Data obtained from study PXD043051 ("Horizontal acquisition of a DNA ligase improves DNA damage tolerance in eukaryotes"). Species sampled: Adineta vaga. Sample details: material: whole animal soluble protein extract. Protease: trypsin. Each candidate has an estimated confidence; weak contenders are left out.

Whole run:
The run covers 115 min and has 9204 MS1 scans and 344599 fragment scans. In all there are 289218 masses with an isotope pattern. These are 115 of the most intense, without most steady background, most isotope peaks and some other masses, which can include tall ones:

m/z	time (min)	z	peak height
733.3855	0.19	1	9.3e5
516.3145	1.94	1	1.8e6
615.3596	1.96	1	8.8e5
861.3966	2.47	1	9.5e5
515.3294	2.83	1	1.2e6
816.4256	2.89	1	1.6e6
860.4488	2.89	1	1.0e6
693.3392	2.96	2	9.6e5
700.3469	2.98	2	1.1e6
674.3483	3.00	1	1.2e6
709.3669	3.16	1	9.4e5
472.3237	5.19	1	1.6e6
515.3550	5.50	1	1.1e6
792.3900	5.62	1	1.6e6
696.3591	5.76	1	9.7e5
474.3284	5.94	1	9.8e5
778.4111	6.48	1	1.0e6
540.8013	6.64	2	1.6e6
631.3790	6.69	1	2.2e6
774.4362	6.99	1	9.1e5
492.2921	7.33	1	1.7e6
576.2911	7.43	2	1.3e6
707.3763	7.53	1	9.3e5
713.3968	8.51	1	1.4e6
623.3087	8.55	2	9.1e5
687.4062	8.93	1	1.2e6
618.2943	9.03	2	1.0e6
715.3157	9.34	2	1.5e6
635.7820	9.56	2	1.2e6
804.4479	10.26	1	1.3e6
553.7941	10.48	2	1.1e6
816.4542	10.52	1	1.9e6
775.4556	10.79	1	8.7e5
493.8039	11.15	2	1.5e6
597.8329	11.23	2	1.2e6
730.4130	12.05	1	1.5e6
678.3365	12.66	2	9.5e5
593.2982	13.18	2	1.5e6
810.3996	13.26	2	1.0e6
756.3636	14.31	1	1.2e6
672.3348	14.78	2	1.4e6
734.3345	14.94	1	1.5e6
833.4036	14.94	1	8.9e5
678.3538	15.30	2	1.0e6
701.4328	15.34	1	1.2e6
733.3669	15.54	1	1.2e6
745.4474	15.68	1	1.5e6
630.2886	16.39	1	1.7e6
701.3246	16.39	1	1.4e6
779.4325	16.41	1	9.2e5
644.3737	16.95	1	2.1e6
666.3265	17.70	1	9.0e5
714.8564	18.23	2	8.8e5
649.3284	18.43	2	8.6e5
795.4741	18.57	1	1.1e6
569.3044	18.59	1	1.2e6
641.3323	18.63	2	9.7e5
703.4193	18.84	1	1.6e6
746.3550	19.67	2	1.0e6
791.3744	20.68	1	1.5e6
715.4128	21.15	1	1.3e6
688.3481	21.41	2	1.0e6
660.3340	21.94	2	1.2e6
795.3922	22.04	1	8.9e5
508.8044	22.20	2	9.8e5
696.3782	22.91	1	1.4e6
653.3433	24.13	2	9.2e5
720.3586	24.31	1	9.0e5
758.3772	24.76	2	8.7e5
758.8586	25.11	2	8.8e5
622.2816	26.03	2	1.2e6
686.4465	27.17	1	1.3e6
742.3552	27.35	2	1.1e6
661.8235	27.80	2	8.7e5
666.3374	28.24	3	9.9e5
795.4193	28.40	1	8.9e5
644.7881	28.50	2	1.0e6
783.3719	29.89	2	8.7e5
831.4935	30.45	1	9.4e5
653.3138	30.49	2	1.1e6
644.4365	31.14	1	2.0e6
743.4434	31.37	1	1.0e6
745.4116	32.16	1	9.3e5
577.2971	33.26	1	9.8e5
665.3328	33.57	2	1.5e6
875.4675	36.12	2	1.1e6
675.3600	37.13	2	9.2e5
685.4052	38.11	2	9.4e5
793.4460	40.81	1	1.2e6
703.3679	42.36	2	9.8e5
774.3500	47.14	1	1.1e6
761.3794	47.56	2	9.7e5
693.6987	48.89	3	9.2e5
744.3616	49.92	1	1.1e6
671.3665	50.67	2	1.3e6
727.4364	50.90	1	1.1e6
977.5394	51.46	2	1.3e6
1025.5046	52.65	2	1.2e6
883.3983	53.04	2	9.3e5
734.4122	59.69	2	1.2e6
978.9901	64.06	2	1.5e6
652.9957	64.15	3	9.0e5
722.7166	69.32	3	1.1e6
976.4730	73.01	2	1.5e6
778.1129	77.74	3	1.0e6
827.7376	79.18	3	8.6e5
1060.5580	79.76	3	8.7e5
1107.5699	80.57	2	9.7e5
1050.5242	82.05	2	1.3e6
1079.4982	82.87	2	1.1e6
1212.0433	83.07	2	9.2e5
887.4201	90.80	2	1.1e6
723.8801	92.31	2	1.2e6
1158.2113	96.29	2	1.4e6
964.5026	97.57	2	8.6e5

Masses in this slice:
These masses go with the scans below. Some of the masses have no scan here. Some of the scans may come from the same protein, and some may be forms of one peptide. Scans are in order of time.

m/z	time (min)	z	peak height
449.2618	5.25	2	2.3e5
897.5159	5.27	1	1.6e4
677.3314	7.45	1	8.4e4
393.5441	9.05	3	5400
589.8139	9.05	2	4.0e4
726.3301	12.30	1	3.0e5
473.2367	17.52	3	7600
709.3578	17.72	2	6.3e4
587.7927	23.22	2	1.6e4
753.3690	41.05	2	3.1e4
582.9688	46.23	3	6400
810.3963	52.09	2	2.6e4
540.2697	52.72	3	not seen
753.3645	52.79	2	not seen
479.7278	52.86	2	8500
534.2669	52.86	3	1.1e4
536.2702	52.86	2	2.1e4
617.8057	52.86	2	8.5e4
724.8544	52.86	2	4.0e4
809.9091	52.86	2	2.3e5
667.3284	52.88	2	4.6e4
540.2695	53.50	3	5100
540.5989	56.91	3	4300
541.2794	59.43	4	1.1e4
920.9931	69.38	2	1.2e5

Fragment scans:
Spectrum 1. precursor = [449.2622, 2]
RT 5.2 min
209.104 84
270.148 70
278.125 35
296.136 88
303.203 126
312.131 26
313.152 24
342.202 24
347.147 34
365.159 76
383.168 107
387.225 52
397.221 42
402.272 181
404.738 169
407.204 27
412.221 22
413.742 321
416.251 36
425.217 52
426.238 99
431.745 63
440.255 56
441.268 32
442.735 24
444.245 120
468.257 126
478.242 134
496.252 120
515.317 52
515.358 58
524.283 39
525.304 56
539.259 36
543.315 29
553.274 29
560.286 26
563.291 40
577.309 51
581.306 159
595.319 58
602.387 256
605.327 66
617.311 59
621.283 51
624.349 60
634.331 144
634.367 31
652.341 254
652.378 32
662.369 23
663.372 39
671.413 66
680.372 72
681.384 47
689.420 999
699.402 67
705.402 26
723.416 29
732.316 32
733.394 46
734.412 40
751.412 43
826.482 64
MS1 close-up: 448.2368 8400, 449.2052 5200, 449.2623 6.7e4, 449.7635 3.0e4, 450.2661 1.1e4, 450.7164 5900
Peaks accounted for:
689.42: y(7)
413.74: y(8)(2+)
602.39: y(6)
652.34: b(7)
402.27: y(4)
404.74: y(8)-H2O(2+)
634.33: b(7)-H2O
478.24: b(5)-H2O
303.20: y(3)
468.26: a(5)
496.25: b(5)
383.17: b(4)
296.14: b(3)
209.10: b(2)
365.16: b(4)-H2O
671.41: y(7)-H2O
826.48: y(8)
624.35: a(7)
515.36: y(5)
595.32: b(6)
440.26: prec-H2O(2+)
387.23: internal SSIV
425.22: internal HSSI
577.31: b(6)-H2O
733.39: b(8)-H2O
751.41: b(8)
278.13: b(3)-H2O
723.42: a(8)
312.13: internal HSS
Proposed sequence: AHSSIVGVK (confidence 99%)
Protein: Phosphoglycerate kinase (XAT740_LOCUS7479, A0A813YW28, Adineta ricciae)

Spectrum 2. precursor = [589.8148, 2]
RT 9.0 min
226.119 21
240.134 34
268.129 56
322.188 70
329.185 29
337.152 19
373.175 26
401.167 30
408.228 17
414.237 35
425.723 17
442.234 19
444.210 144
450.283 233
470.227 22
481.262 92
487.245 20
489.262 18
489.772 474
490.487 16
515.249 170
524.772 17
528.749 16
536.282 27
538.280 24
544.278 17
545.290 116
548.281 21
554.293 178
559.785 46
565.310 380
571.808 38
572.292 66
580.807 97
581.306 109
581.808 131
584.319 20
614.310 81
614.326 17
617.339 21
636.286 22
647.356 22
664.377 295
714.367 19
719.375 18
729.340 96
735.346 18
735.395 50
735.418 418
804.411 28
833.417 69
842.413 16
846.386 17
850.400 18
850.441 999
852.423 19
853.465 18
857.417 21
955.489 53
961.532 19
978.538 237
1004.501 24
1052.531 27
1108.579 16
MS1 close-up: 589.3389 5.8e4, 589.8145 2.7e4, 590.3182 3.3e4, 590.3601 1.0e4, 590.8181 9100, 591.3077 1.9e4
Peaks accounted for: no ion series assigned
Proposed sequence: not identified

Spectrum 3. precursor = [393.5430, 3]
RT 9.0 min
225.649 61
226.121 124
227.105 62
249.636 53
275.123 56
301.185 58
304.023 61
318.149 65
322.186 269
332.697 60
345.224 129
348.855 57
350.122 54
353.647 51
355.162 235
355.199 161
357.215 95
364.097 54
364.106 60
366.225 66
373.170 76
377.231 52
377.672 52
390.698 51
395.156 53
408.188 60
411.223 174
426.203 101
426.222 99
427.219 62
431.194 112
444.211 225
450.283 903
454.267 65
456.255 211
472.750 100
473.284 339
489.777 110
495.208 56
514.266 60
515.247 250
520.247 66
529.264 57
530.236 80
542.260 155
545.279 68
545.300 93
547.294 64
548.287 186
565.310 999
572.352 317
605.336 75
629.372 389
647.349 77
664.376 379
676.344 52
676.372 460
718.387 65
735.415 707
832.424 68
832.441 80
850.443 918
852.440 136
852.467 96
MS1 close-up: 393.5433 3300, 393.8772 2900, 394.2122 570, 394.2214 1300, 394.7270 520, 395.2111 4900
Peaks accounted for: no ion series assigned
Proposed sequence: no reliable match

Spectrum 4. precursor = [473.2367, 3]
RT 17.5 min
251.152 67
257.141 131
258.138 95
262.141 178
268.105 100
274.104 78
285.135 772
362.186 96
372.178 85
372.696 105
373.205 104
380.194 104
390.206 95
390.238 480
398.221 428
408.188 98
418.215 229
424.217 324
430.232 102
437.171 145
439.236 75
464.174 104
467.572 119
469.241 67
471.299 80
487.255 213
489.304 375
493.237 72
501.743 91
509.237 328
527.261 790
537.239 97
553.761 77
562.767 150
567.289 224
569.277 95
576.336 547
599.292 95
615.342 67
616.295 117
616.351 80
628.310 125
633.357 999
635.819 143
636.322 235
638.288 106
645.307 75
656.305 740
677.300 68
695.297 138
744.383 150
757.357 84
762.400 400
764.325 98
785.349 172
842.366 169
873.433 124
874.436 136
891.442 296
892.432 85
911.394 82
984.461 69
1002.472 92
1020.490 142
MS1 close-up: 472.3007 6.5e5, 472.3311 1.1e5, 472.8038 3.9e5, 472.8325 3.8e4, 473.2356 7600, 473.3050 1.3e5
Peaks accounted for:
633.36: y(6)
527.26: b(4)
285.14: b(2)
656.31: b(5)
576.34: y(5)
390.24: y(3)
398.22: b(3)
762.40: y(7)
489.30: y(4)
509.24: internal HLEE
424.22: y(11)(3+)
891.44: y(8)
567.29: y(10)(2+)
262.14: y(2)
785.35: b(6)
842.37: b(7)
744.38: y(7)-H2O
635.82: y(11)(2+)
1020.49: y(9)
874.44: y(8)-H2O 13C
257.14: a(2)
628.31: a(5)
873.43: y(8)-H2O
638.29: b(5)-H2O
372.70: y(7)-H2O(2+)
373.21: y(3)-NH3
380.19: internal HLE
430.23: internal SVKD
362.19: internal HLE-H2O
1002.47: y(9)-H2O
501.74: y(9)-H2O(2+)
372.18: internal LEE
757.36: a(6)
911.39: b(8)-H2O
471.30: y(4)-H2O
274.10: internal EGS
251.15: internal HL
615.34: y(6)-H2O
Proposed sequence: FHLEEEGSVKDK (confidence 99%)
Protein: Phosphoglycerate kinase (XAT740_LOCUS7479, A0A813YW28, Adineta ricciae)

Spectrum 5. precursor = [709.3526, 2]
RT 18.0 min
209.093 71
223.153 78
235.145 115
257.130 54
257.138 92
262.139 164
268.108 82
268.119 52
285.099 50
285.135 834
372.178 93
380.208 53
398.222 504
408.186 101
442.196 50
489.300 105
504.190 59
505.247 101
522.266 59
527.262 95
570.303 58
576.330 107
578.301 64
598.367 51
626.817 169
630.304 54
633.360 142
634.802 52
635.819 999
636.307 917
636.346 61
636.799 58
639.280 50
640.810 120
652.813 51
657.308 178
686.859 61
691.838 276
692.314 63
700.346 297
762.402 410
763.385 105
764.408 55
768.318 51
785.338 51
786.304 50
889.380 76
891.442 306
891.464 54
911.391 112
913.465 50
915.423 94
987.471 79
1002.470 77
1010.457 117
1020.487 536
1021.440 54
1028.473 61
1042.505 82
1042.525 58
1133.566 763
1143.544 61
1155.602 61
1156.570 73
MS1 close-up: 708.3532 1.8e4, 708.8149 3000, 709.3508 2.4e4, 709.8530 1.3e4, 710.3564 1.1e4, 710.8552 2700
The same neutral mass as scan 4, at another charge and at about the same time. Shared peaks include scan 4's y(2), y(4), y(5), y(6), y(7), y(8), y(9) and y(11)(2+).
Peaks accounted for:
635.82: y(11)(2+)
636.31: b(11)(2+)
285.14: b(2)
1133.57: y(10)
1020.49: y(9)
398.22: b(3)
762.40: y(7)
891.44: y(8)
700.35: prec-H2O(2+)
626.82: y(11)-H2O(2+)
262.14: y(2)
633.36: y(6)
1010.46: b(9)-H2O
911.39: b(8)-H2O
576.33: y(5)
489.30: y(4)
527.26: b(4)
372.18: internal LEE
257.14: a(2)
1002.47: y(9)-H2O
1156.57: b(10)
1028.47: b(9)
380.21: b(3)-H2O
785.34: b(6)
Proposed sequence: FHLEEEGSVKDK (confidence 99%)
Protein: Phosphoglycerate kinase (XAT740_LOCUS7479, A0A813YW28, Adineta ricciae)

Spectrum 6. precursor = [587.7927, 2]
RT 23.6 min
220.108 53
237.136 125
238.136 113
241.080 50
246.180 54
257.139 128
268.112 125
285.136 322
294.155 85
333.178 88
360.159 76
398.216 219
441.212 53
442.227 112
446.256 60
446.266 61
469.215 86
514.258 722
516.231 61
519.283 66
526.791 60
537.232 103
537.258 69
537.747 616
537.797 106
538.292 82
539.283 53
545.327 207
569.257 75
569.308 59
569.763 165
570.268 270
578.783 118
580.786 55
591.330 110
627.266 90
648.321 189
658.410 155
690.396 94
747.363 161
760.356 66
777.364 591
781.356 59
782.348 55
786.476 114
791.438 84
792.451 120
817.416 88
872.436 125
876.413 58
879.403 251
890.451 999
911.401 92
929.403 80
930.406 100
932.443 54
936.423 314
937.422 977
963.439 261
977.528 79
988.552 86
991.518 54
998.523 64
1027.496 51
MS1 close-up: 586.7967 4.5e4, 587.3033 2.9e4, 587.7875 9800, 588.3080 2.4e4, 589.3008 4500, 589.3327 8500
Against scan 4, the neutral mass is about 243.12 Da lighter. Recurring here: that scan's b(2) and b(3). Moved by the same mass, divided by the ion's charge: that scan's y(4) to 246.18 (y(2) here), y(7) to 519.28 (y(5) here), y(8) to 648.32 (y(6) here), y(9) to 777.36 (y(7) here), y(11)(2+) to 514.26 (y(9)(2+) here).
Peaks accounted for:
890.45: y(8)
514.26: y(9)(2+)
777.36: y(7)
285.14: b(2)
398.22: b(3)
648.32: y(6)
257.14: a(2)
872.44: y(8)-H2O
578.78: prec-H2O(2+)
911.40: b(8)-H2O
929.40: b(8)
519.28: y(5)
246.18: y(2)
1027.50: y(9)
Proposed sequence: FHLEEEGSVK (confidence 99%)
Protein: Phosphoglycerate kinase (XAT740_LOCUS7479, A0A813YW28, Adineta ricciae)

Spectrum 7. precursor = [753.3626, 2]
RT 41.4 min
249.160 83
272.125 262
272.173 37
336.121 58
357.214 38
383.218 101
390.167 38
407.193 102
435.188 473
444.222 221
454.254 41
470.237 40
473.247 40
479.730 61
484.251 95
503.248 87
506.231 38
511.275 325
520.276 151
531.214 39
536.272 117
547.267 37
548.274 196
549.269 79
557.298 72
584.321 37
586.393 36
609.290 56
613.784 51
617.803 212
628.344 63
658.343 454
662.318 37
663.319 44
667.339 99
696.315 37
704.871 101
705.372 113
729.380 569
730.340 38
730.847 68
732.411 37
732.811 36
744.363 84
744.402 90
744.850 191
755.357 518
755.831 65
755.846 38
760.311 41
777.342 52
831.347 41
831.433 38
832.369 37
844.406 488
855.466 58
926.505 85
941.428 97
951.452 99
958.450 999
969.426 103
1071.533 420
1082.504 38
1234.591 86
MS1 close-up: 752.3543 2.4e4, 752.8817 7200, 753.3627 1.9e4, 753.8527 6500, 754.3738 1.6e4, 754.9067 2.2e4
Peaks accounted for:
958.45: y(9)
729.38: y(7)
844.41: y(8)
435.19: b(4)
658.34: y(6)
1071.53: y(10)
511.28: y(5)
272.13: b(3)
617.80: y(11)(2+)
548.27: b(5)
744.85: prec-NH3(2+)
520.28: a(5)
536.27: y(10)(2+)
407.19: a(4)
383.22: y(3)
667.34: y(12)(2+)
941.43: y(9)-NH3
1234.59: y(11)
744.36: prec-H2O(2+)
479.73: y(9)(2+)
609.29: y(11)-NH3(2+)
777.34: b(7)
454.25: y(4)
831.35: b(8)-NH3
760.31: b(7)-NH3
662.32: b(6)
Proposed sequence: GDVYINDAFGAAHR (confidence 99%)
Protein: Phosphoglycerate kinase (XAT740_LOCUS7479, A0A813YW28, Adineta ricciae)

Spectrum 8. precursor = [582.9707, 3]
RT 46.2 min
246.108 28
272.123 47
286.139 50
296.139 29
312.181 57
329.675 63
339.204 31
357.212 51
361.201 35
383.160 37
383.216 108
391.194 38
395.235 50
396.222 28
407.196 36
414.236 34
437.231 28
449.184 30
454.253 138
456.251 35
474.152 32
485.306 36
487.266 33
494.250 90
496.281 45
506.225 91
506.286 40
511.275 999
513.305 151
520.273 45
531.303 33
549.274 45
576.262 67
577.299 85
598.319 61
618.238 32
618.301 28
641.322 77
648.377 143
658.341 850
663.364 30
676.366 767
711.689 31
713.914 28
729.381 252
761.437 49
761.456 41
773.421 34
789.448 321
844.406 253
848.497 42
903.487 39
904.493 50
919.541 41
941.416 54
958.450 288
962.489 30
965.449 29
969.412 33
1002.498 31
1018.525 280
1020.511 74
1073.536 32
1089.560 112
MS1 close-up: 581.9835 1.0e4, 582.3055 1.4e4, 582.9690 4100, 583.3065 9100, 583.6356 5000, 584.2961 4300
Relative to scan 7, this peptide measures about 241.18 Da heavier. The peaks in common include that scan's y(3), y(4), y(5), y(6), y(7), y(8) and y(9). Moved by the same mass: scan 7's b(3) to 513.31 (b(5) here), b(4) to 676.37 (b(6) here), b(5) to 789.45 (b(7) here), b(6) to 903.49 (b(8) here), b(7) to 1018.53 (b(9) here).
Peaks accounted for:
511.28: y(5)
658.34: y(6)
676.37: b(6)
789.45: b(7)
958.45: y(9)
1018.53: b(9)
844.41: y(8)
729.38: y(7)
513.31: b(5)
648.38: a(6)
454.25: y(4)
1089.56: b(10)
383.22: y(3)
506.23: internal YIND
494.25: y(5)-NH3
577.30: prec-NH3(3+)
641.32: y(6)-NH3
329.68: y(6)(2+)
312.18: y(2)
941.42: y(9)-NH3
395.24: b(7)(2+)
286.14: internal LGD
272.12: internal GDV
496.28: b(5)-NH3
761.46: a(7)
903.49: b(8)
485.31: a(5)
414.24: b(4)
396.22: b(4)-H2O
437.23: y(4)-NH3
Proposed sequence: KLGDVYINDAFGAAHR (confidence 99%)
Protein: Phosphoglycerate kinase (XAT740_LOCUS7479, A0A813YW28, Adineta ricciae)

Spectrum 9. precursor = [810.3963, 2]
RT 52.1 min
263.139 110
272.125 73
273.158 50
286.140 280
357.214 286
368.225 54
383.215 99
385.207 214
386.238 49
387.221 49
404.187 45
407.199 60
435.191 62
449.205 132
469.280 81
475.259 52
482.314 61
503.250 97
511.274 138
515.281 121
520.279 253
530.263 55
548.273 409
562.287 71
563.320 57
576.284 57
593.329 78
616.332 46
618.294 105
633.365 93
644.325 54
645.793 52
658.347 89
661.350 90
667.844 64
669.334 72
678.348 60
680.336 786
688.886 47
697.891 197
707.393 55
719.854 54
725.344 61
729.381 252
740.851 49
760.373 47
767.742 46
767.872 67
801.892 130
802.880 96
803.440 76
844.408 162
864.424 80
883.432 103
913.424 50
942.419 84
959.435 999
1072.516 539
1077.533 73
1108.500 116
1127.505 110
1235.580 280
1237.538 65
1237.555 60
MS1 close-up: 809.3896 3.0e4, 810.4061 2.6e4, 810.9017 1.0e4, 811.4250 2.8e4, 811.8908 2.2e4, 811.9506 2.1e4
Compared with scan 7, this peptide measures about 114.07 Da heavier. The peaks in common include scan 7's y(3), y(5), y(6), y(7) and y(8). Shifted by that mass: that scan's y(9) to 1072.52 (y(10) here).
Peaks accounted for:
959.44: y(9)
1072.52: y(10)
548.27: b(5)
357.21: a(4)
286.14: b(3)
1235.58: y(11)
520.28: a(5)
729.38: y(7)
385.21: b(4)
844.41: y(8)
511.27: y(5)
801.89: prec-NH3(2+)
263.14: internal VY
618.29: y(11)(2+)
383.22: y(3)
633.37: a(6)
661.35: b(6)
658.35: y(6)
942.42: y(9)-NH3
272.13: internal GDV
435.19: internal GDVY
725.34: y(13)(2+)
530.26: b(5)-H2O
Proposed sequence: LGDVYIN(deam)DAFGAAHR (confidence 99%)
Protein: Phosphoglycerate kinase (XAT740_LOCUS7479, A0A813YW28, Adineta ricciae)

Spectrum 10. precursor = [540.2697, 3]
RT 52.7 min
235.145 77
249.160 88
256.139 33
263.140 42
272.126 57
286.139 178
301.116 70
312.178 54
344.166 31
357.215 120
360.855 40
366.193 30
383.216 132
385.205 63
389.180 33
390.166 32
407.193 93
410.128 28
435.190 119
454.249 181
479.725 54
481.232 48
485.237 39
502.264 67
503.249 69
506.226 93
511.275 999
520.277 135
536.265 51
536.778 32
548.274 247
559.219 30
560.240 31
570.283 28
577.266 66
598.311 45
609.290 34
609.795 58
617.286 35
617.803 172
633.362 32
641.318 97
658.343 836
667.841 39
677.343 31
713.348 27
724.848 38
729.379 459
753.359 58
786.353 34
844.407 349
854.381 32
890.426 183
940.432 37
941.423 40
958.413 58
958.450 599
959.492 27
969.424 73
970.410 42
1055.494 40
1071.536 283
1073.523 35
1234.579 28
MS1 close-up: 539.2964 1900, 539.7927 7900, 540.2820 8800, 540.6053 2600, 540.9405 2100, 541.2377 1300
Against scan 9, this peptide measures about 0.99 Da lighter. Shared peaks include scan 9's b(3), b(4), b(5), y(3), y(5), y(6), y(7) and y(8). Shifted by that mass, divided by the ion's charge: that scan's y(9) to 958.45, y(10) to 1071.54, y(11) to 1234.58, y(11)(2+) to 617.80, y(13)(2+) to 724.85.
Peaks accounted for:
511.28: y(5)
658.34: y(6)
958.45: y(9)
729.38: y(7)
844.41: y(8)
1071.54: y(10)
548.27: b(5)
890.43: b(8)
454.25: y(4)
286.14: b(3)
617.80: y(11)(2+)
520.28: a(5)
383.22: y(3)
357.22: a(4)
435.19: internal GDVY
641.32: y(6)-NH3
506.23: internal YIND
235.15: internal VY-CO
301.12: internal NDA
385.21: b(4)
753.36: y(14)(2+)
272.13: internal GDV
479.73: y(9)(2+)
312.18: y(2)
536.27: y(10)(2+)
263.14: internal VY
941.42: y(9)-NH3
724.85: y(13)(2+)
940.43: y(9)-H2O
609.29: y(11)-NH3(2+)
256.14: y(5)(2+)
366.19: y(3)-NH3
1234.58: y(11)
Proposed sequence: LGDVYINDAFGAAHR (confidence 99%)
Protein: Phosphoglycerate kinase (XAT740_LOCUS7479, A0A813YW28, Adineta ricciae)

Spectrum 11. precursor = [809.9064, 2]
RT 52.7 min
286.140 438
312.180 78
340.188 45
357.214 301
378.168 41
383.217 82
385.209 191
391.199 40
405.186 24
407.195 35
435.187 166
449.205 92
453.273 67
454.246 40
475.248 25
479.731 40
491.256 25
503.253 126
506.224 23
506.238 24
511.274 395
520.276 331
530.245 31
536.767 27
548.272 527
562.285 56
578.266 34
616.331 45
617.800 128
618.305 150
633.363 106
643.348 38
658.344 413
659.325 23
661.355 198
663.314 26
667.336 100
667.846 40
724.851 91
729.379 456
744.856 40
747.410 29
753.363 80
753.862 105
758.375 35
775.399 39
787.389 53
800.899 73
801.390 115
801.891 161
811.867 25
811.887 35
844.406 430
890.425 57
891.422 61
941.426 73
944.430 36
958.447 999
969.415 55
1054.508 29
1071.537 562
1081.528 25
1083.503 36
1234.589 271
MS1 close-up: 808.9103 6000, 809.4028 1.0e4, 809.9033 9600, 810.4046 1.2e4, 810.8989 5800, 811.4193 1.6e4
The same neutral mass as scan 10, at another charge and at about the same time. Recurring here: that scan's y(8), y(9), y(9)(2+), y(10), y(11), y(11)(2+), y(13)(2+) and y(14)(2+).
Peaks accounted for:
958.45: y(9)
1071.54: y(10)
548.27: b(5)
729.38: y(7)
286.14: b(3)
844.41: y(8)
658.34: y(6)
511.27: y(5)
520.28: a(5)
357.21: a(4)
1234.59: y(11)
661.36: b(6)
385.21: b(4)
435.19: internal GDVY
801.89: prec-NH3(2+) 13C
618.31: y(11)(2+) 13C
617.80: y(11)(2+)
801.39: prec-NH3(2+)
633.36: a(6)
753.86: y(14)(2+) 13C
667.34: y(12)(2+)
724.85: y(13)(2+)
383.22: y(3)
753.36: y(14)(2+)
312.18: y(2)
800.90: prec-H2O(2+)
941.43: y(9)-NH3
891.42: b(8) 13C
890.43: b(8)
378.17: internal DVY
744.86: y(14)-NH3(2+)
479.73: y(9)(2+)
391.20: internal YIN
775.40: b(7)
643.35: b(6)-H2O
944.43: b(9)-NH3
758.38: b(7)-NH3
1054.51: y(10)-NH3
506.22: internal YIND
Proposed sequence: LGDVYINDAFGAAHR (confidence 99%)
Protein: Phosphoglycerate kinase (XAT740_LOCUS7479, A0A813YW28, Adineta ricciae)

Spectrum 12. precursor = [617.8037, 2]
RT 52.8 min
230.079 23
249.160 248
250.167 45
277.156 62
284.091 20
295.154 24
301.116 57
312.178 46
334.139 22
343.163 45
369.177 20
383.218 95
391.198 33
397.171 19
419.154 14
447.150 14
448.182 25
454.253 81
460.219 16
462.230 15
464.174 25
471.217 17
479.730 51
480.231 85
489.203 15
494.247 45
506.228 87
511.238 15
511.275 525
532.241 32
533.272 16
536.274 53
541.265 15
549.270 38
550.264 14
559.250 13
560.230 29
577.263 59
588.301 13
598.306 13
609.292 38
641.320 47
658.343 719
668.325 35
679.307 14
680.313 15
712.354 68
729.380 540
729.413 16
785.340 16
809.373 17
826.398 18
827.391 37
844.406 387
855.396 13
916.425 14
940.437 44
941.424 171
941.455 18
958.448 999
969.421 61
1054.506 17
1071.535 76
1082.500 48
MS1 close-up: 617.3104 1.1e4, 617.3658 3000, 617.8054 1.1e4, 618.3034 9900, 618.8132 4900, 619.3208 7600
Compared with scan 7, the neutral mass is about 271.12 Da lighter. Recurring here: scan 7's y(5), y(6), y(7), y(8), y(9), y(9)(2+), y(10) and y(10)(2+). Moved by the same mass: that scan's b(5) to 277.16 (b(2) here), b(6) to 391.20 (b(3) here), b(7) to 506.23 (b(4) here).
Peaks accounted for:
958.45: y(9)
658.34: y(6)
729.38: y(7)
511.28: y(5)
844.41: y(8)
249.16: a(2)
941.42: y(9)-NH3
383.22: y(3)
506.23: b(4)
454.25: y(4)
1071.54: y(10)
712.35: y(7)-NH3
277.16: b(2)
577.26: b(5)
301.12: internal NDA
536.27: y(10)(2+)
479.73: y(9)(2+)
641.32: y(6)-NH3
312.18: y(2)
494.25: y(5)-NH3
343.16: internal IND
940.44: y(9)-H2O
609.29: prec-NH3(2+)
549.27: a(5)
391.20: b(3)
448.18: internal NDAF
295.15: y(2)-NH3
230.08: internal ND
334.14: internal DAF
826.40: y(8)-H2O
471.22: y(9)-NH3(2+)
1054.51: y(10)-NH3
489.20: b(4)-NH3
559.25: b(5)-H2O
Proposed sequence: YINDAFGAAHR (confidence 99%)
Protein: Phosphoglycerate kinase (XAT740_LOCUS7479, A0A813YW28, Adineta ricciae)

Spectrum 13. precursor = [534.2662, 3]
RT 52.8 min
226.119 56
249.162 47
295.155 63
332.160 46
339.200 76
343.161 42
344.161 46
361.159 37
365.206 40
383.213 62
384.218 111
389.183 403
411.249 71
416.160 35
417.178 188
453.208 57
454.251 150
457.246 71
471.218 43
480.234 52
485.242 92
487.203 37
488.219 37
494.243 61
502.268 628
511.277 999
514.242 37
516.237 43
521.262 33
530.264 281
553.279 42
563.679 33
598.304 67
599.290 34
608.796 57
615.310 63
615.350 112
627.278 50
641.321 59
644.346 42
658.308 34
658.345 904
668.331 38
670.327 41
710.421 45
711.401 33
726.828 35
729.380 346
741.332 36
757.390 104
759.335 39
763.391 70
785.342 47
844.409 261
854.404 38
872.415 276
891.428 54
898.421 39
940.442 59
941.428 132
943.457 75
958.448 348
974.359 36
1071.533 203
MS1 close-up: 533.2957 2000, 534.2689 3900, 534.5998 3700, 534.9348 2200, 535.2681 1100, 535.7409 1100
Against scan 10, the neutral mass is about 18.01 Da lighter. The peaks in common include scan 10's y(3), y(4), y(5), y(6), y(7), y(8), y(9) and y(10). Moved by the same mass: that scan's b(5) to 530.26, b(8) to 872.42.
Peaks accounted for:
511.28: y(5)
658.35: y(6)
502.27: a(5)
958.45: y(9)
729.38: y(7)
530.26: b(5)
872.42: b(8)
844.41: y(8)
1071.53: y(10)
417.18: internal GD(-h2o)VY
454.25: y(4)
941.43: y(9)-NH3
757.39: b(7)
943.46: b(9)
295.16: y(2)-NH3
383.21: y(3)
494.24: y(5)-NH3
641.32: y(6)-NH3
940.44: y(9)-H2O
608.80: y(11)-H2O(2+)
471.22: y(9)-NH3(2+)
343.16: internal IND
365.21: y(3)-H2O
854.40: b(8)-H2O
Proposed sequence: LGD(-h2o)VYINDAFGAAHR (confidence 65%)
Protein: Phosphoglycerate kinase (XAT740_LOCUS7479, A0A813YW28, Adineta ricciae), if the peptide is right

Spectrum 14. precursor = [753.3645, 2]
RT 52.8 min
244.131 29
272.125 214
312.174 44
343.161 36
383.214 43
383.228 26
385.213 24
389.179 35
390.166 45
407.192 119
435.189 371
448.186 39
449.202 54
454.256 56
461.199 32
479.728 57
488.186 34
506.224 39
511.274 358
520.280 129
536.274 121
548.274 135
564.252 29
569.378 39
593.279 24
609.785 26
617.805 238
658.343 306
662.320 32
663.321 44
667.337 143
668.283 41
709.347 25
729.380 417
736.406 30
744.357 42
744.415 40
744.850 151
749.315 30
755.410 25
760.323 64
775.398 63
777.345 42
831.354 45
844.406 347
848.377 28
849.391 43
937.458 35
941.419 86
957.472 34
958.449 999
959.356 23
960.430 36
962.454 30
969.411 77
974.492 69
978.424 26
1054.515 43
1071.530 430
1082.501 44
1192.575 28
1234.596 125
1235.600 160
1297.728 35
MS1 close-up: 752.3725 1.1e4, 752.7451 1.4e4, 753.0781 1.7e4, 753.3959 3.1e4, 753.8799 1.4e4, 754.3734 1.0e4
The same precursor as scan 7, but 11 min later. The peaks in common include that scan's y(8), y(9), y(9)(2+), y(10), y(10)(2+), y(11), y(11)(2+) and y(12)(2+).
Peaks accounted for:
958.45: y(9)
1071.53: y(10)
729.38: y(7)
435.19: b(4)
511.27: y(5)
844.41: y(8)
658.34: y(6)
617.81: y(11)(2+)
272.13: b(3)
1235.60: y(11) 13C
744.85: prec-NH3(2+)
667.34: y(12)(2+)
548.27: b(5)
520.28: a(5)
1234.60: y(11)
536.27: y(10)(2+)
407.19: a(4)
941.42: y(9)-NH3
760.32: b(7)-NH3
479.73: y(9)(2+)
454.26: y(4)
831.35: b(8)-NH3
312.17: y(2)
383.21: y(3)
1054.52: y(10)-NH3
777.35: b(7)
744.36: prec-H2O(2+)
506.22: internal YIND
448.19: internal NDAF
343.16: internal IND
662.32: b(6)
244.13: a(3)
848.38: b(8)
978.42: b(9)-NH3
Proposed sequence: GDVYINDAFGAAHR (confidence 99%)
Protein: Phosphoglycerate kinase (XAT740_LOCUS7479, A0A813YW28, Adineta ricciae)

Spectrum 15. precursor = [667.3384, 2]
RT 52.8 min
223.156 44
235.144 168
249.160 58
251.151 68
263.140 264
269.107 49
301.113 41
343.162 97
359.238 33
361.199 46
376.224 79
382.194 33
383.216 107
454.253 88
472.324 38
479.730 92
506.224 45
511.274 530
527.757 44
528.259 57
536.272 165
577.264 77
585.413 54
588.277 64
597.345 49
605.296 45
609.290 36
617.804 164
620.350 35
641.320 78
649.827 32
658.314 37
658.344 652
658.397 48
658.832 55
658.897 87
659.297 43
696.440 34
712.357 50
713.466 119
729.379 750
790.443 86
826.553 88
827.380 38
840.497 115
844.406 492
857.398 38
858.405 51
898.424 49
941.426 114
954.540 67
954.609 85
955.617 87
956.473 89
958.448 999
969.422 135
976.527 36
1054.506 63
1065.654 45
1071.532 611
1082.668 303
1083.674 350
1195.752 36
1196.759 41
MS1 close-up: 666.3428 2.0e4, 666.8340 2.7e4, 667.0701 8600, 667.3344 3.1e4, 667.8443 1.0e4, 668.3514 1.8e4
Compared with scan 12, the neutral mass is about 99.07 Da heavier. The two peak together, so the shorter may have broken off the longer in the ion source. Recurring here: scan 12's y(5), y(6), y(7), y(8), y(9), y(9)(2+), y(10) and y(10)(2+). Shifted by that mass: scan 12's b(2) to 376.22 (b(3) here), b(4) to 605.30 (b(5) here).
Peaks accounted for:
958.45: y(9)
729.38: y(7)
658.34: y(6)
1071.53: y(10)
511.27: y(5)
844.41: y(8)
263.14: b(2)
235.14: a(2)
536.27: y(10)(2+)
617.80: y(11)(2+)
941.43: y(9)-NH3
383.22: y(3)
343.16: internal IND
479.73: y(9)(2+)
454.25: y(4)
376.22: b(3)
641.32: y(6)-NH3
1054.51: y(10)-NH3
528.26: y(10)-NH3(2+) 13C
712.36: y(7)-NH3
605.30: b(5)
506.22: internal YIND
527.76: y(10)-NH3(2+)
301.11: internal NDA
827.38: y(8)-NH3
609.29: y(11)-NH3(2+)
Proposed sequence: VYINDAFGAAHR (confidence 99%)
Protein: Phosphoglycerate kinase (XAT740_LOCUS7479, A0A813YW28, Adineta ricciae)

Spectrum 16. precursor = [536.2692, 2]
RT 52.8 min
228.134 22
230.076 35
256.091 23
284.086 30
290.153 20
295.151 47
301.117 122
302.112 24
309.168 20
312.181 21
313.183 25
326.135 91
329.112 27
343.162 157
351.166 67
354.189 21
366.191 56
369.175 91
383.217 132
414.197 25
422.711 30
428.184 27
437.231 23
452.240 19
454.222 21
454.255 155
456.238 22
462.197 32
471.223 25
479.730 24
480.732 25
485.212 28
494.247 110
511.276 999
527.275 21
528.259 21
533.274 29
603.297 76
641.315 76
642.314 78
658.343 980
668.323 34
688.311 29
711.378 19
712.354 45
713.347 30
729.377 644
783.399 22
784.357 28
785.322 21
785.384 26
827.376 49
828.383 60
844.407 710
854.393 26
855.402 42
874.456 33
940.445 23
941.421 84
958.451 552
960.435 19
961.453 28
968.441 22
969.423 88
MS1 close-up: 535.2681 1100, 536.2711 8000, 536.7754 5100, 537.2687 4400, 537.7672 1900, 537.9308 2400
Compared with scan 12, the neutral mass is about 163.07 Da lighter. The two peak together, so the shorter may have broken off the longer in the ion source. Recurring here: that scan's y(3), y(4), y(5), y(6), y(7), y(8), y(9) and y(9)(2+). Shifted by that mass: that scan's b(3) to 228.13 (b(2) here), b(4) to 343.16 (b(3) here), b(5) to 414.20 (b(4) here).
Peaks accounted for:
511.28: y(5)
658.34: y(6)
844.41: y(8)
729.38: y(7)
958.45: y(9)
343.16: b(3)
454.26: y(4)
383.22: y(3)
301.12: internal NDA
494.25: y(5)-NH3
326.14: b(3)-NH3
941.42: y(9)-NH3
641.32: y(6)-NH3
366.19: y(3)-NH3
827.38: y(8)-NH3
295.15: y(2)-NH3
712.35: y(7)-NH3
230.08: internal ND
422.71: y(8)(2+)
471.22: y(9)-NH3(2+)
414.20: b(4)
479.73: y(9)(2+)
940.45: y(9)-H2O
437.23: y(4)-NH3
228.13: b(2)
312.18: y(2)
527.28: prec-H2O(2+)
Proposed sequence: INDAFGAAHR (confidence 99%)
Protein: Phosphoglycerate kinase (XAT740_LOCUS7479, A0A813YW28, Adineta ricciae)

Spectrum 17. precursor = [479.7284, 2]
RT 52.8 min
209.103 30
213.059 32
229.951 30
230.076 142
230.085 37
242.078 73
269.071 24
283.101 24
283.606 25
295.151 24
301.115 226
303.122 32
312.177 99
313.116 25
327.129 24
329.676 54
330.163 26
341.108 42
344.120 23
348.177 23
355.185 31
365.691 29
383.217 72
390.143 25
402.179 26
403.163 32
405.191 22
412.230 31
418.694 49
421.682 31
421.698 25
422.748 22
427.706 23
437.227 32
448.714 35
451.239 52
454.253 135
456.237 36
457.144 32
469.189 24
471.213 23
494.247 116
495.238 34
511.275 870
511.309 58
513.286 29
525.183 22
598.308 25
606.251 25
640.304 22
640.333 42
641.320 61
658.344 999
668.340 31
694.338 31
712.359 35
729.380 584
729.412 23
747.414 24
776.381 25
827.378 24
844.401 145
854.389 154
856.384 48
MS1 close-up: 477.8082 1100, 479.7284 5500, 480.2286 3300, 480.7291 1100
Against scan 16, the neutral mass is about 113.08 Da lighter. The two peak together, so the shorter may have broken off the longer in the ion source. Recurring here: scan 16's y(2), y(3), y(4), y(5), y(6), y(7) and y(8). Shifted by that mass: scan 16's b(3) to 230.08 (b(2) here), b(4) to 301.12 (b(3) here).
Peaks accounted for:
658.34: y(6)
511.28: y(5)
729.38: y(7)
301.12: b(3)
844.40: y(8)
230.08: b(2)
454.25: y(4)
494.25: y(5)-NH3
312.18: y(2)
383.22: y(3)
641.32: y(6)-NH3
329.68: y(6)(2+)
712.36: y(7)-NH3
437.23: y(4)-NH3
209.10: internal AH
827.38: y(8)-NH3
295.15: y(2)-NH3
283.10: b(3)-H2O
471.21: prec-NH3(2+)
Proposed sequence: NDAFGAAHR (confidence 99%)
Protein: Phosphoglycerate kinase (XAT740_LOCUS7479, A0A813YW28, Adineta ricciae)

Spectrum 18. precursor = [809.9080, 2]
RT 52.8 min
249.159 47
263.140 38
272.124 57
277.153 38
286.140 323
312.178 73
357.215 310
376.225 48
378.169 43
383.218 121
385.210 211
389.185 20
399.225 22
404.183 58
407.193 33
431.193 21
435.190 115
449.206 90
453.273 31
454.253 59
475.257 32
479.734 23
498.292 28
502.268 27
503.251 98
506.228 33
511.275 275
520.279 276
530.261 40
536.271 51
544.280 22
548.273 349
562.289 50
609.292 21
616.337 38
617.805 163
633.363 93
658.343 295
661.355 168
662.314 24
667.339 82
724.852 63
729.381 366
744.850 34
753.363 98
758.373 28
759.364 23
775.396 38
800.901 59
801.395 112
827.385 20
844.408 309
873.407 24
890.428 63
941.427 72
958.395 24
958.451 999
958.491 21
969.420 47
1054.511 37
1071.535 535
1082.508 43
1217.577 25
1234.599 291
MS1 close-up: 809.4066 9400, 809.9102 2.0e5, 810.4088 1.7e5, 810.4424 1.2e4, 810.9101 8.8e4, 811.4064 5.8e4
Same precursor as scan 11 and at about the same time. Recurring here: scan 11's y(9), y(9)(2+), y(10), y(11), y(11)(2+), y(12)(2+), y(13)(2+) and y(14)(2+).
Peaks accounted for:
958.45: y(9)
1071.54: y(10)
729.38: y(7)
548.27: b(5)
286.14: b(3)
357.22: a(4)
844.41: y(8)
658.34: y(6)
1234.60: y(11)
520.28: a(5)
511.28: y(5)
385.21: b(4)
661.36: b(6)
617.81: y(11)(2+)
383.22: y(3)
435.19: internal GDVY
801.40: prec-NH3(2+)
753.36: y(14)(2+)
633.36: a(6)
667.34: y(12)(2+)
312.18: y(2)
941.43: y(9)-NH3
724.85: y(13)(2+)
890.43: b(8)
454.25: y(4)
800.90: prec-H2O(2+)
272.12: internal GDV
536.27: y(10)(2+)
376.23: internal VYI
249.16: internal YI-CO
378.17: internal DVY
530.26: b(5)-H2O
277.15: internal YI
263.14: internal VY
775.40: b(7)
1054.51: y(10)-NH3
744.85: y(14)-NH3(2+)
506.23: internal YIND
758.37: b(7)-NH3
1217.58: y(11)-NH3
873.41: b(8)-NH3
479.73: y(9)(2+)
609.29: y(11)-NH3(2+)
827.39: y(8)-NH3
Proposed sequence: LGDVYINDAFGAAHR (confidence 99%)
Protein: Phosphoglycerate kinase (XAT740_LOCUS7479, A0A813YW28, Adineta ricciae)

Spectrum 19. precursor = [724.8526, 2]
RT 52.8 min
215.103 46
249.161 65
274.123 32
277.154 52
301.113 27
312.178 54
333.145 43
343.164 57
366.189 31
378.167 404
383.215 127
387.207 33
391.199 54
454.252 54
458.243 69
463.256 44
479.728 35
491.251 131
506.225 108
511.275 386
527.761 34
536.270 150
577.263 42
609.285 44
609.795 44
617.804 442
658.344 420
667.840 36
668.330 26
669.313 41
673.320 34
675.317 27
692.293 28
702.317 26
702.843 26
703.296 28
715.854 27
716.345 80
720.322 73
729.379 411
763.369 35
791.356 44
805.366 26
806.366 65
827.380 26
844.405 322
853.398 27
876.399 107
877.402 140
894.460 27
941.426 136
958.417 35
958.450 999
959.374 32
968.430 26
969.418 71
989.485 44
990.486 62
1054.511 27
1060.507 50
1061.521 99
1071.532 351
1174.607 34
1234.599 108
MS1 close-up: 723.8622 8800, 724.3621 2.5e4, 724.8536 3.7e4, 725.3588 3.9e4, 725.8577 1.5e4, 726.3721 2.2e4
Relative to scan 7, the neutral mass is about 57.02 Da lighter. Shared peaks include scan 7's y(7), y(8), y(9), y(9)(2+), y(10), y(10)(2+), y(11) and y(11)(2+). Moved by the same mass: that scan's b(3) to 215.10 (b(2) here), b(4) to 378.17 (b(3) here), b(5) to 491.25 (b(4) here), b(7) to 720.32 (b(6) here).
Peaks accounted for:
958.45: y(9)
617.80: y(11)(2+)
658.34: y(6)
729.38: y(7)
378.17: b(3)
511.28: y(5)
1071.53: y(10)
844.41: y(8)
536.27: y(10)(2+)
941.43: y(9)-NH3
491.25: b(4)
383.22: y(3)
1234.60: y(11)
506.23: internal YIND
720.32: b(6)
249.16: internal YI-CO
343.16: internal IND
454.25: y(4)
312.18: y(2)
391.20: internal YIN
277.15: internal YI
215.10: b(2)
463.26: a(4)
609.29: y(11)-NH3(2+)
791.36: b(7)
479.73: y(9)(2+)
527.76: y(10)-NH3(2+)
366.19: y(3)-NH3
703.30: b(6)-NH3
1054.51: y(10)-NH3
301.11: internal NDA
702.32: b(6)-H2O
827.38: y(8)-NH3
Proposed sequence: DVYINDAFGAAHR (confidence 99%)
Protein: Phosphoglycerate kinase (XAT740_LOCUS7479, A0A813YW28, Adineta ricciae)

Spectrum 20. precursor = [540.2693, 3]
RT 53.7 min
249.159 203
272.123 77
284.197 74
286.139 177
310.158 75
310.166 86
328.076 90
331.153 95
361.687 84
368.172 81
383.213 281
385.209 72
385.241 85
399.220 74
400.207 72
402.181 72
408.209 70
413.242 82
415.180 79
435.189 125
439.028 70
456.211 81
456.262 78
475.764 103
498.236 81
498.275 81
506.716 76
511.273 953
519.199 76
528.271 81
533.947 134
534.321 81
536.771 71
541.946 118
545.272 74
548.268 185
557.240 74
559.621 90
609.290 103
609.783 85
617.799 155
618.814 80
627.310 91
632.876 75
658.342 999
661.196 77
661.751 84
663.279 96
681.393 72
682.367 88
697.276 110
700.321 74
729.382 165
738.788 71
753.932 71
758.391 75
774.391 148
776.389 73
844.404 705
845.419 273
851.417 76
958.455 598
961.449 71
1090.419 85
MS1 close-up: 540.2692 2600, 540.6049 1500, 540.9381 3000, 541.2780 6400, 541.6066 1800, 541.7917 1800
Same precursor as scan 10. Recurring here: that scan's b(5), y(3), y(5), y(6), y(7), y(8), y(9) and y(11)(2+).
Peaks accounted for:
658.34: y(6)
511.27: y(5)
844.40: y(8)
958.46: y(9)
383.21: y(3)
548.27: b(5)
286.14: b(3)
729.38: y(7)
617.80: y(11)(2+)
435.19: internal GDVY
609.29: y(11)-NH3(2+)
272.12: internal GDV
385.21: b(4)
961.45: b(9)
Proposed sequence: LGDVYINDAFGAAHR (confidence 99%)
Protein: Phosphoglycerate kinase (XAT740_LOCUS7479, A0A813YW28, Adineta ricciae)

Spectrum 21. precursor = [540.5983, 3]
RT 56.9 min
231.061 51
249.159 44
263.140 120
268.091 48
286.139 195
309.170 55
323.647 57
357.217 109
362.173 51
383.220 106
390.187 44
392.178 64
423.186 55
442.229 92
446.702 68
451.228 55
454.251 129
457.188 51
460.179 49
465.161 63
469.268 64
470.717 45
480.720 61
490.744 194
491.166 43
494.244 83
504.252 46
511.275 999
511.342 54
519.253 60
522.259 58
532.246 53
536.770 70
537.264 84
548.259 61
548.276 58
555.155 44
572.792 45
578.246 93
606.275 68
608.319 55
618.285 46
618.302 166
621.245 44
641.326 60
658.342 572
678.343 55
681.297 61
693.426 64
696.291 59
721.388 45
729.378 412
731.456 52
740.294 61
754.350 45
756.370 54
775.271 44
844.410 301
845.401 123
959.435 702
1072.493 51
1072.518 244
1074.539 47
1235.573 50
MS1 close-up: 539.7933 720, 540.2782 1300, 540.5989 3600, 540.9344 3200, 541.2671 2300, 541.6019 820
Same neutral mass as scan 9, at another charge, but 5 min later. Recurring here: scan 9's y(5), y(6), y(7), y(8), y(9), y(10), y(11) and y(11)(2+).
Peaks accounted for:
511.28: y(5)
959.44: y(9)
658.34: y(6)
729.38: y(7)
844.41: y(8)
1072.52: y(10)
286.14: b(3)
618.30: y(11)(2+)
454.25: y(4)
263.14: internal VY
383.22: y(3)
494.24: y(5)-NH3
536.77: y(10)(2+)
641.33: y(6)-NH3
548.28: b(5)
231.06: internal N(deam)D
1235.57: y(11)
Proposed sequence: LGDVYIN(deam)DAFGAAHR (confidence 98%)
Protein: Phosphoglycerate kinase (XAT740_LOCUS7479, A0A813YW28, Adineta ricciae)

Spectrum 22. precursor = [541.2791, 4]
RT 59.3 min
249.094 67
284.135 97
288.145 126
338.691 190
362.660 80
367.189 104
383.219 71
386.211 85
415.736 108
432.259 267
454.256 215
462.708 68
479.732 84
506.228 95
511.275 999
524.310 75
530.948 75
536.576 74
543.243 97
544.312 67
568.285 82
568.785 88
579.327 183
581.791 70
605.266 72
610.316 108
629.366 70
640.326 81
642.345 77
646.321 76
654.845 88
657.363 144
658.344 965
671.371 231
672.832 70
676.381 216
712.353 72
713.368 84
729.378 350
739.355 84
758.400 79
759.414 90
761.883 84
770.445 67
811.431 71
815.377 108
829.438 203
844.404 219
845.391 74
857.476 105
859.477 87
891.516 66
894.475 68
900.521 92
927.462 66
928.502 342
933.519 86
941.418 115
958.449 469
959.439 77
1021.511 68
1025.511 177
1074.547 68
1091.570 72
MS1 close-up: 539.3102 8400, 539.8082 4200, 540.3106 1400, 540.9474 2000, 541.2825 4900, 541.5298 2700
Compared with scan 8, the neutral mass is about 415.20 Da heavier. Recurring here: scan 8's y(3), y(4), y(5), y(6), y(7), y(8) and y(9). Moved by the same mass: that scan's b(4) to 829.44 (b(8) here), b(5) to 928.50 (b(9) here), b(6) to 1091.57 (b(10) here).
Peaks accounted for:
511.28: y(5)
658.34: y(6)
958.45: y(9)
729.38: y(7)
928.50: b(9)
844.40: y(8)
454.26: y(4)
829.44: b(8)
941.42: y(9)-NH3
506.23: internal YIND
900.52: a(9)
479.73: y(9)(2+)
712.35: y(7)-NH3
1091.57: b(10)
811.43: b(8)-H2O
383.22: y(3)
1074.55: b(10)-NH3
544.31: b(5)
Proposed sequence: ASLSK(cam)LGDVYINDAFGAAHR (confidence 65%)
Protein: Phosphoglycerate kinase (XAT740_LOCUS7479, A0A813YW28, Adineta ricciae), if the peptide is right

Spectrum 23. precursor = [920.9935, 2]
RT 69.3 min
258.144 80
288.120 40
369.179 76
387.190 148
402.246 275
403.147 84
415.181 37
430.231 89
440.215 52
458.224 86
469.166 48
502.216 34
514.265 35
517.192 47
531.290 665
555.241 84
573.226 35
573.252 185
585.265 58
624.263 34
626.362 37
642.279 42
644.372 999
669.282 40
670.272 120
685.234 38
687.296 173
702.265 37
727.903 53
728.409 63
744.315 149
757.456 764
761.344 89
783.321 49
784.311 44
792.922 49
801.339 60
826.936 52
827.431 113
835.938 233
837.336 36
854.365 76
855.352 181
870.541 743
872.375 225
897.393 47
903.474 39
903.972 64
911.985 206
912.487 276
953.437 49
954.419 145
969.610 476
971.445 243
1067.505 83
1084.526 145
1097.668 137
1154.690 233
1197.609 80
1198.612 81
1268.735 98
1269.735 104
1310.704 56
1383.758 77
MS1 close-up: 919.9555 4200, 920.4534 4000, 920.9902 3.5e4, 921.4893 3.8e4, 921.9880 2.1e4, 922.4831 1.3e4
Peaks accounted for: no ion series assigned
Proposed sequence: no confident match

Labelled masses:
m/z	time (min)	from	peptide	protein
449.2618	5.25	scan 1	AHSSIVGVK	Phosphoglycerate kinase (A0A813YW28)
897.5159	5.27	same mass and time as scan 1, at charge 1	AHSSIVGVK	Phosphoglycerate kinase (A0A813YW28)
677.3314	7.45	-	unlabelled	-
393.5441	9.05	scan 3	unlabelled	-
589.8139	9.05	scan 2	unlabelled	-
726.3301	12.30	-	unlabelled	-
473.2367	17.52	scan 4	FHLEEEGSVKDK	Phosphoglycerate kinase (A0A813YW28)
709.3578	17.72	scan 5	FHLEEEGSVKDK	Phosphoglycerate kinase (A0A813YW28)
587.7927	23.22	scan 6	FHLEEEGSVK	Phosphoglycerate kinase (A0A813YW28)
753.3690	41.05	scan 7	GDVYINDAFGAAHR	Phosphoglycerate kinase (A0A813YW28)
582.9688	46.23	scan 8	KLGDVYINDAFGAAHR	Phosphoglycerate kinase (A0A813YW28)
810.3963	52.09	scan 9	LGDVYIN(deam)DAFGAAHR	Phosphoglycerate kinase (A0A813YW28)
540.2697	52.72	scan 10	LGDVYINDAFGAAHR	Phosphoglycerate kinase (A0A813YW28)
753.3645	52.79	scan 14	GDVYINDAFGAAHR	Phosphoglycerate kinase (A0A813YW28)
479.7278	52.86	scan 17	NDAFGAAHR	Phosphoglycerate kinase (A0A813YW28)
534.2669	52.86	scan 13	LGD(-h2o)VYINDAFGAAHR (uncertain)	Phosphoglycerate kinase (A0A813YW28), if the peptide is right
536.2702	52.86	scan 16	INDAFGAAHR	Phosphoglycerate kinase (A0A813YW28)
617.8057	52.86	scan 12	YINDAFGAAHR	Phosphoglycerate kinase (A0A813YW28)
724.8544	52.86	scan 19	DVYINDAFGAAHR	Phosphoglycerate kinase (A0A813YW28)
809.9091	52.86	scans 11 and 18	LGDVYINDAFGAAHR	Phosphoglycerate kinase (A0A813YW28)
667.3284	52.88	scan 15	VYINDAFGAAHR	Phosphoglycerate kinase (A0A813YW28)
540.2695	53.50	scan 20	LGDVYINDAFGAAHR	Phosphoglycerate kinase (A0A813YW28)
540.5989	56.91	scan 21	LGDVYIN(deam)DAFGAAHR	Phosphoglycerate kinase (A0A813YW28)
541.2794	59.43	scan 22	ASLSK(cam)LGDVYINDAFGAAHR (uncertain)	Phosphoglycerate kinase (A0A813YW28), if the peptide is right
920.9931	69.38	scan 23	unlabelled	-

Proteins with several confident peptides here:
- Scans 1, 4, 5, 6, 7, 8, 9, 10, 11, 12, 14, 15, 16, 17, 18, 19, 20 and 21: 11 peptides of Phosphoglycerate kinase (XAT740_LOCUS7479, A0A813YW28, Adineta ricciae). These scans cover residues 132-143 and 164-188 of its 427 residues. Scans 13 and 22 may belong here too.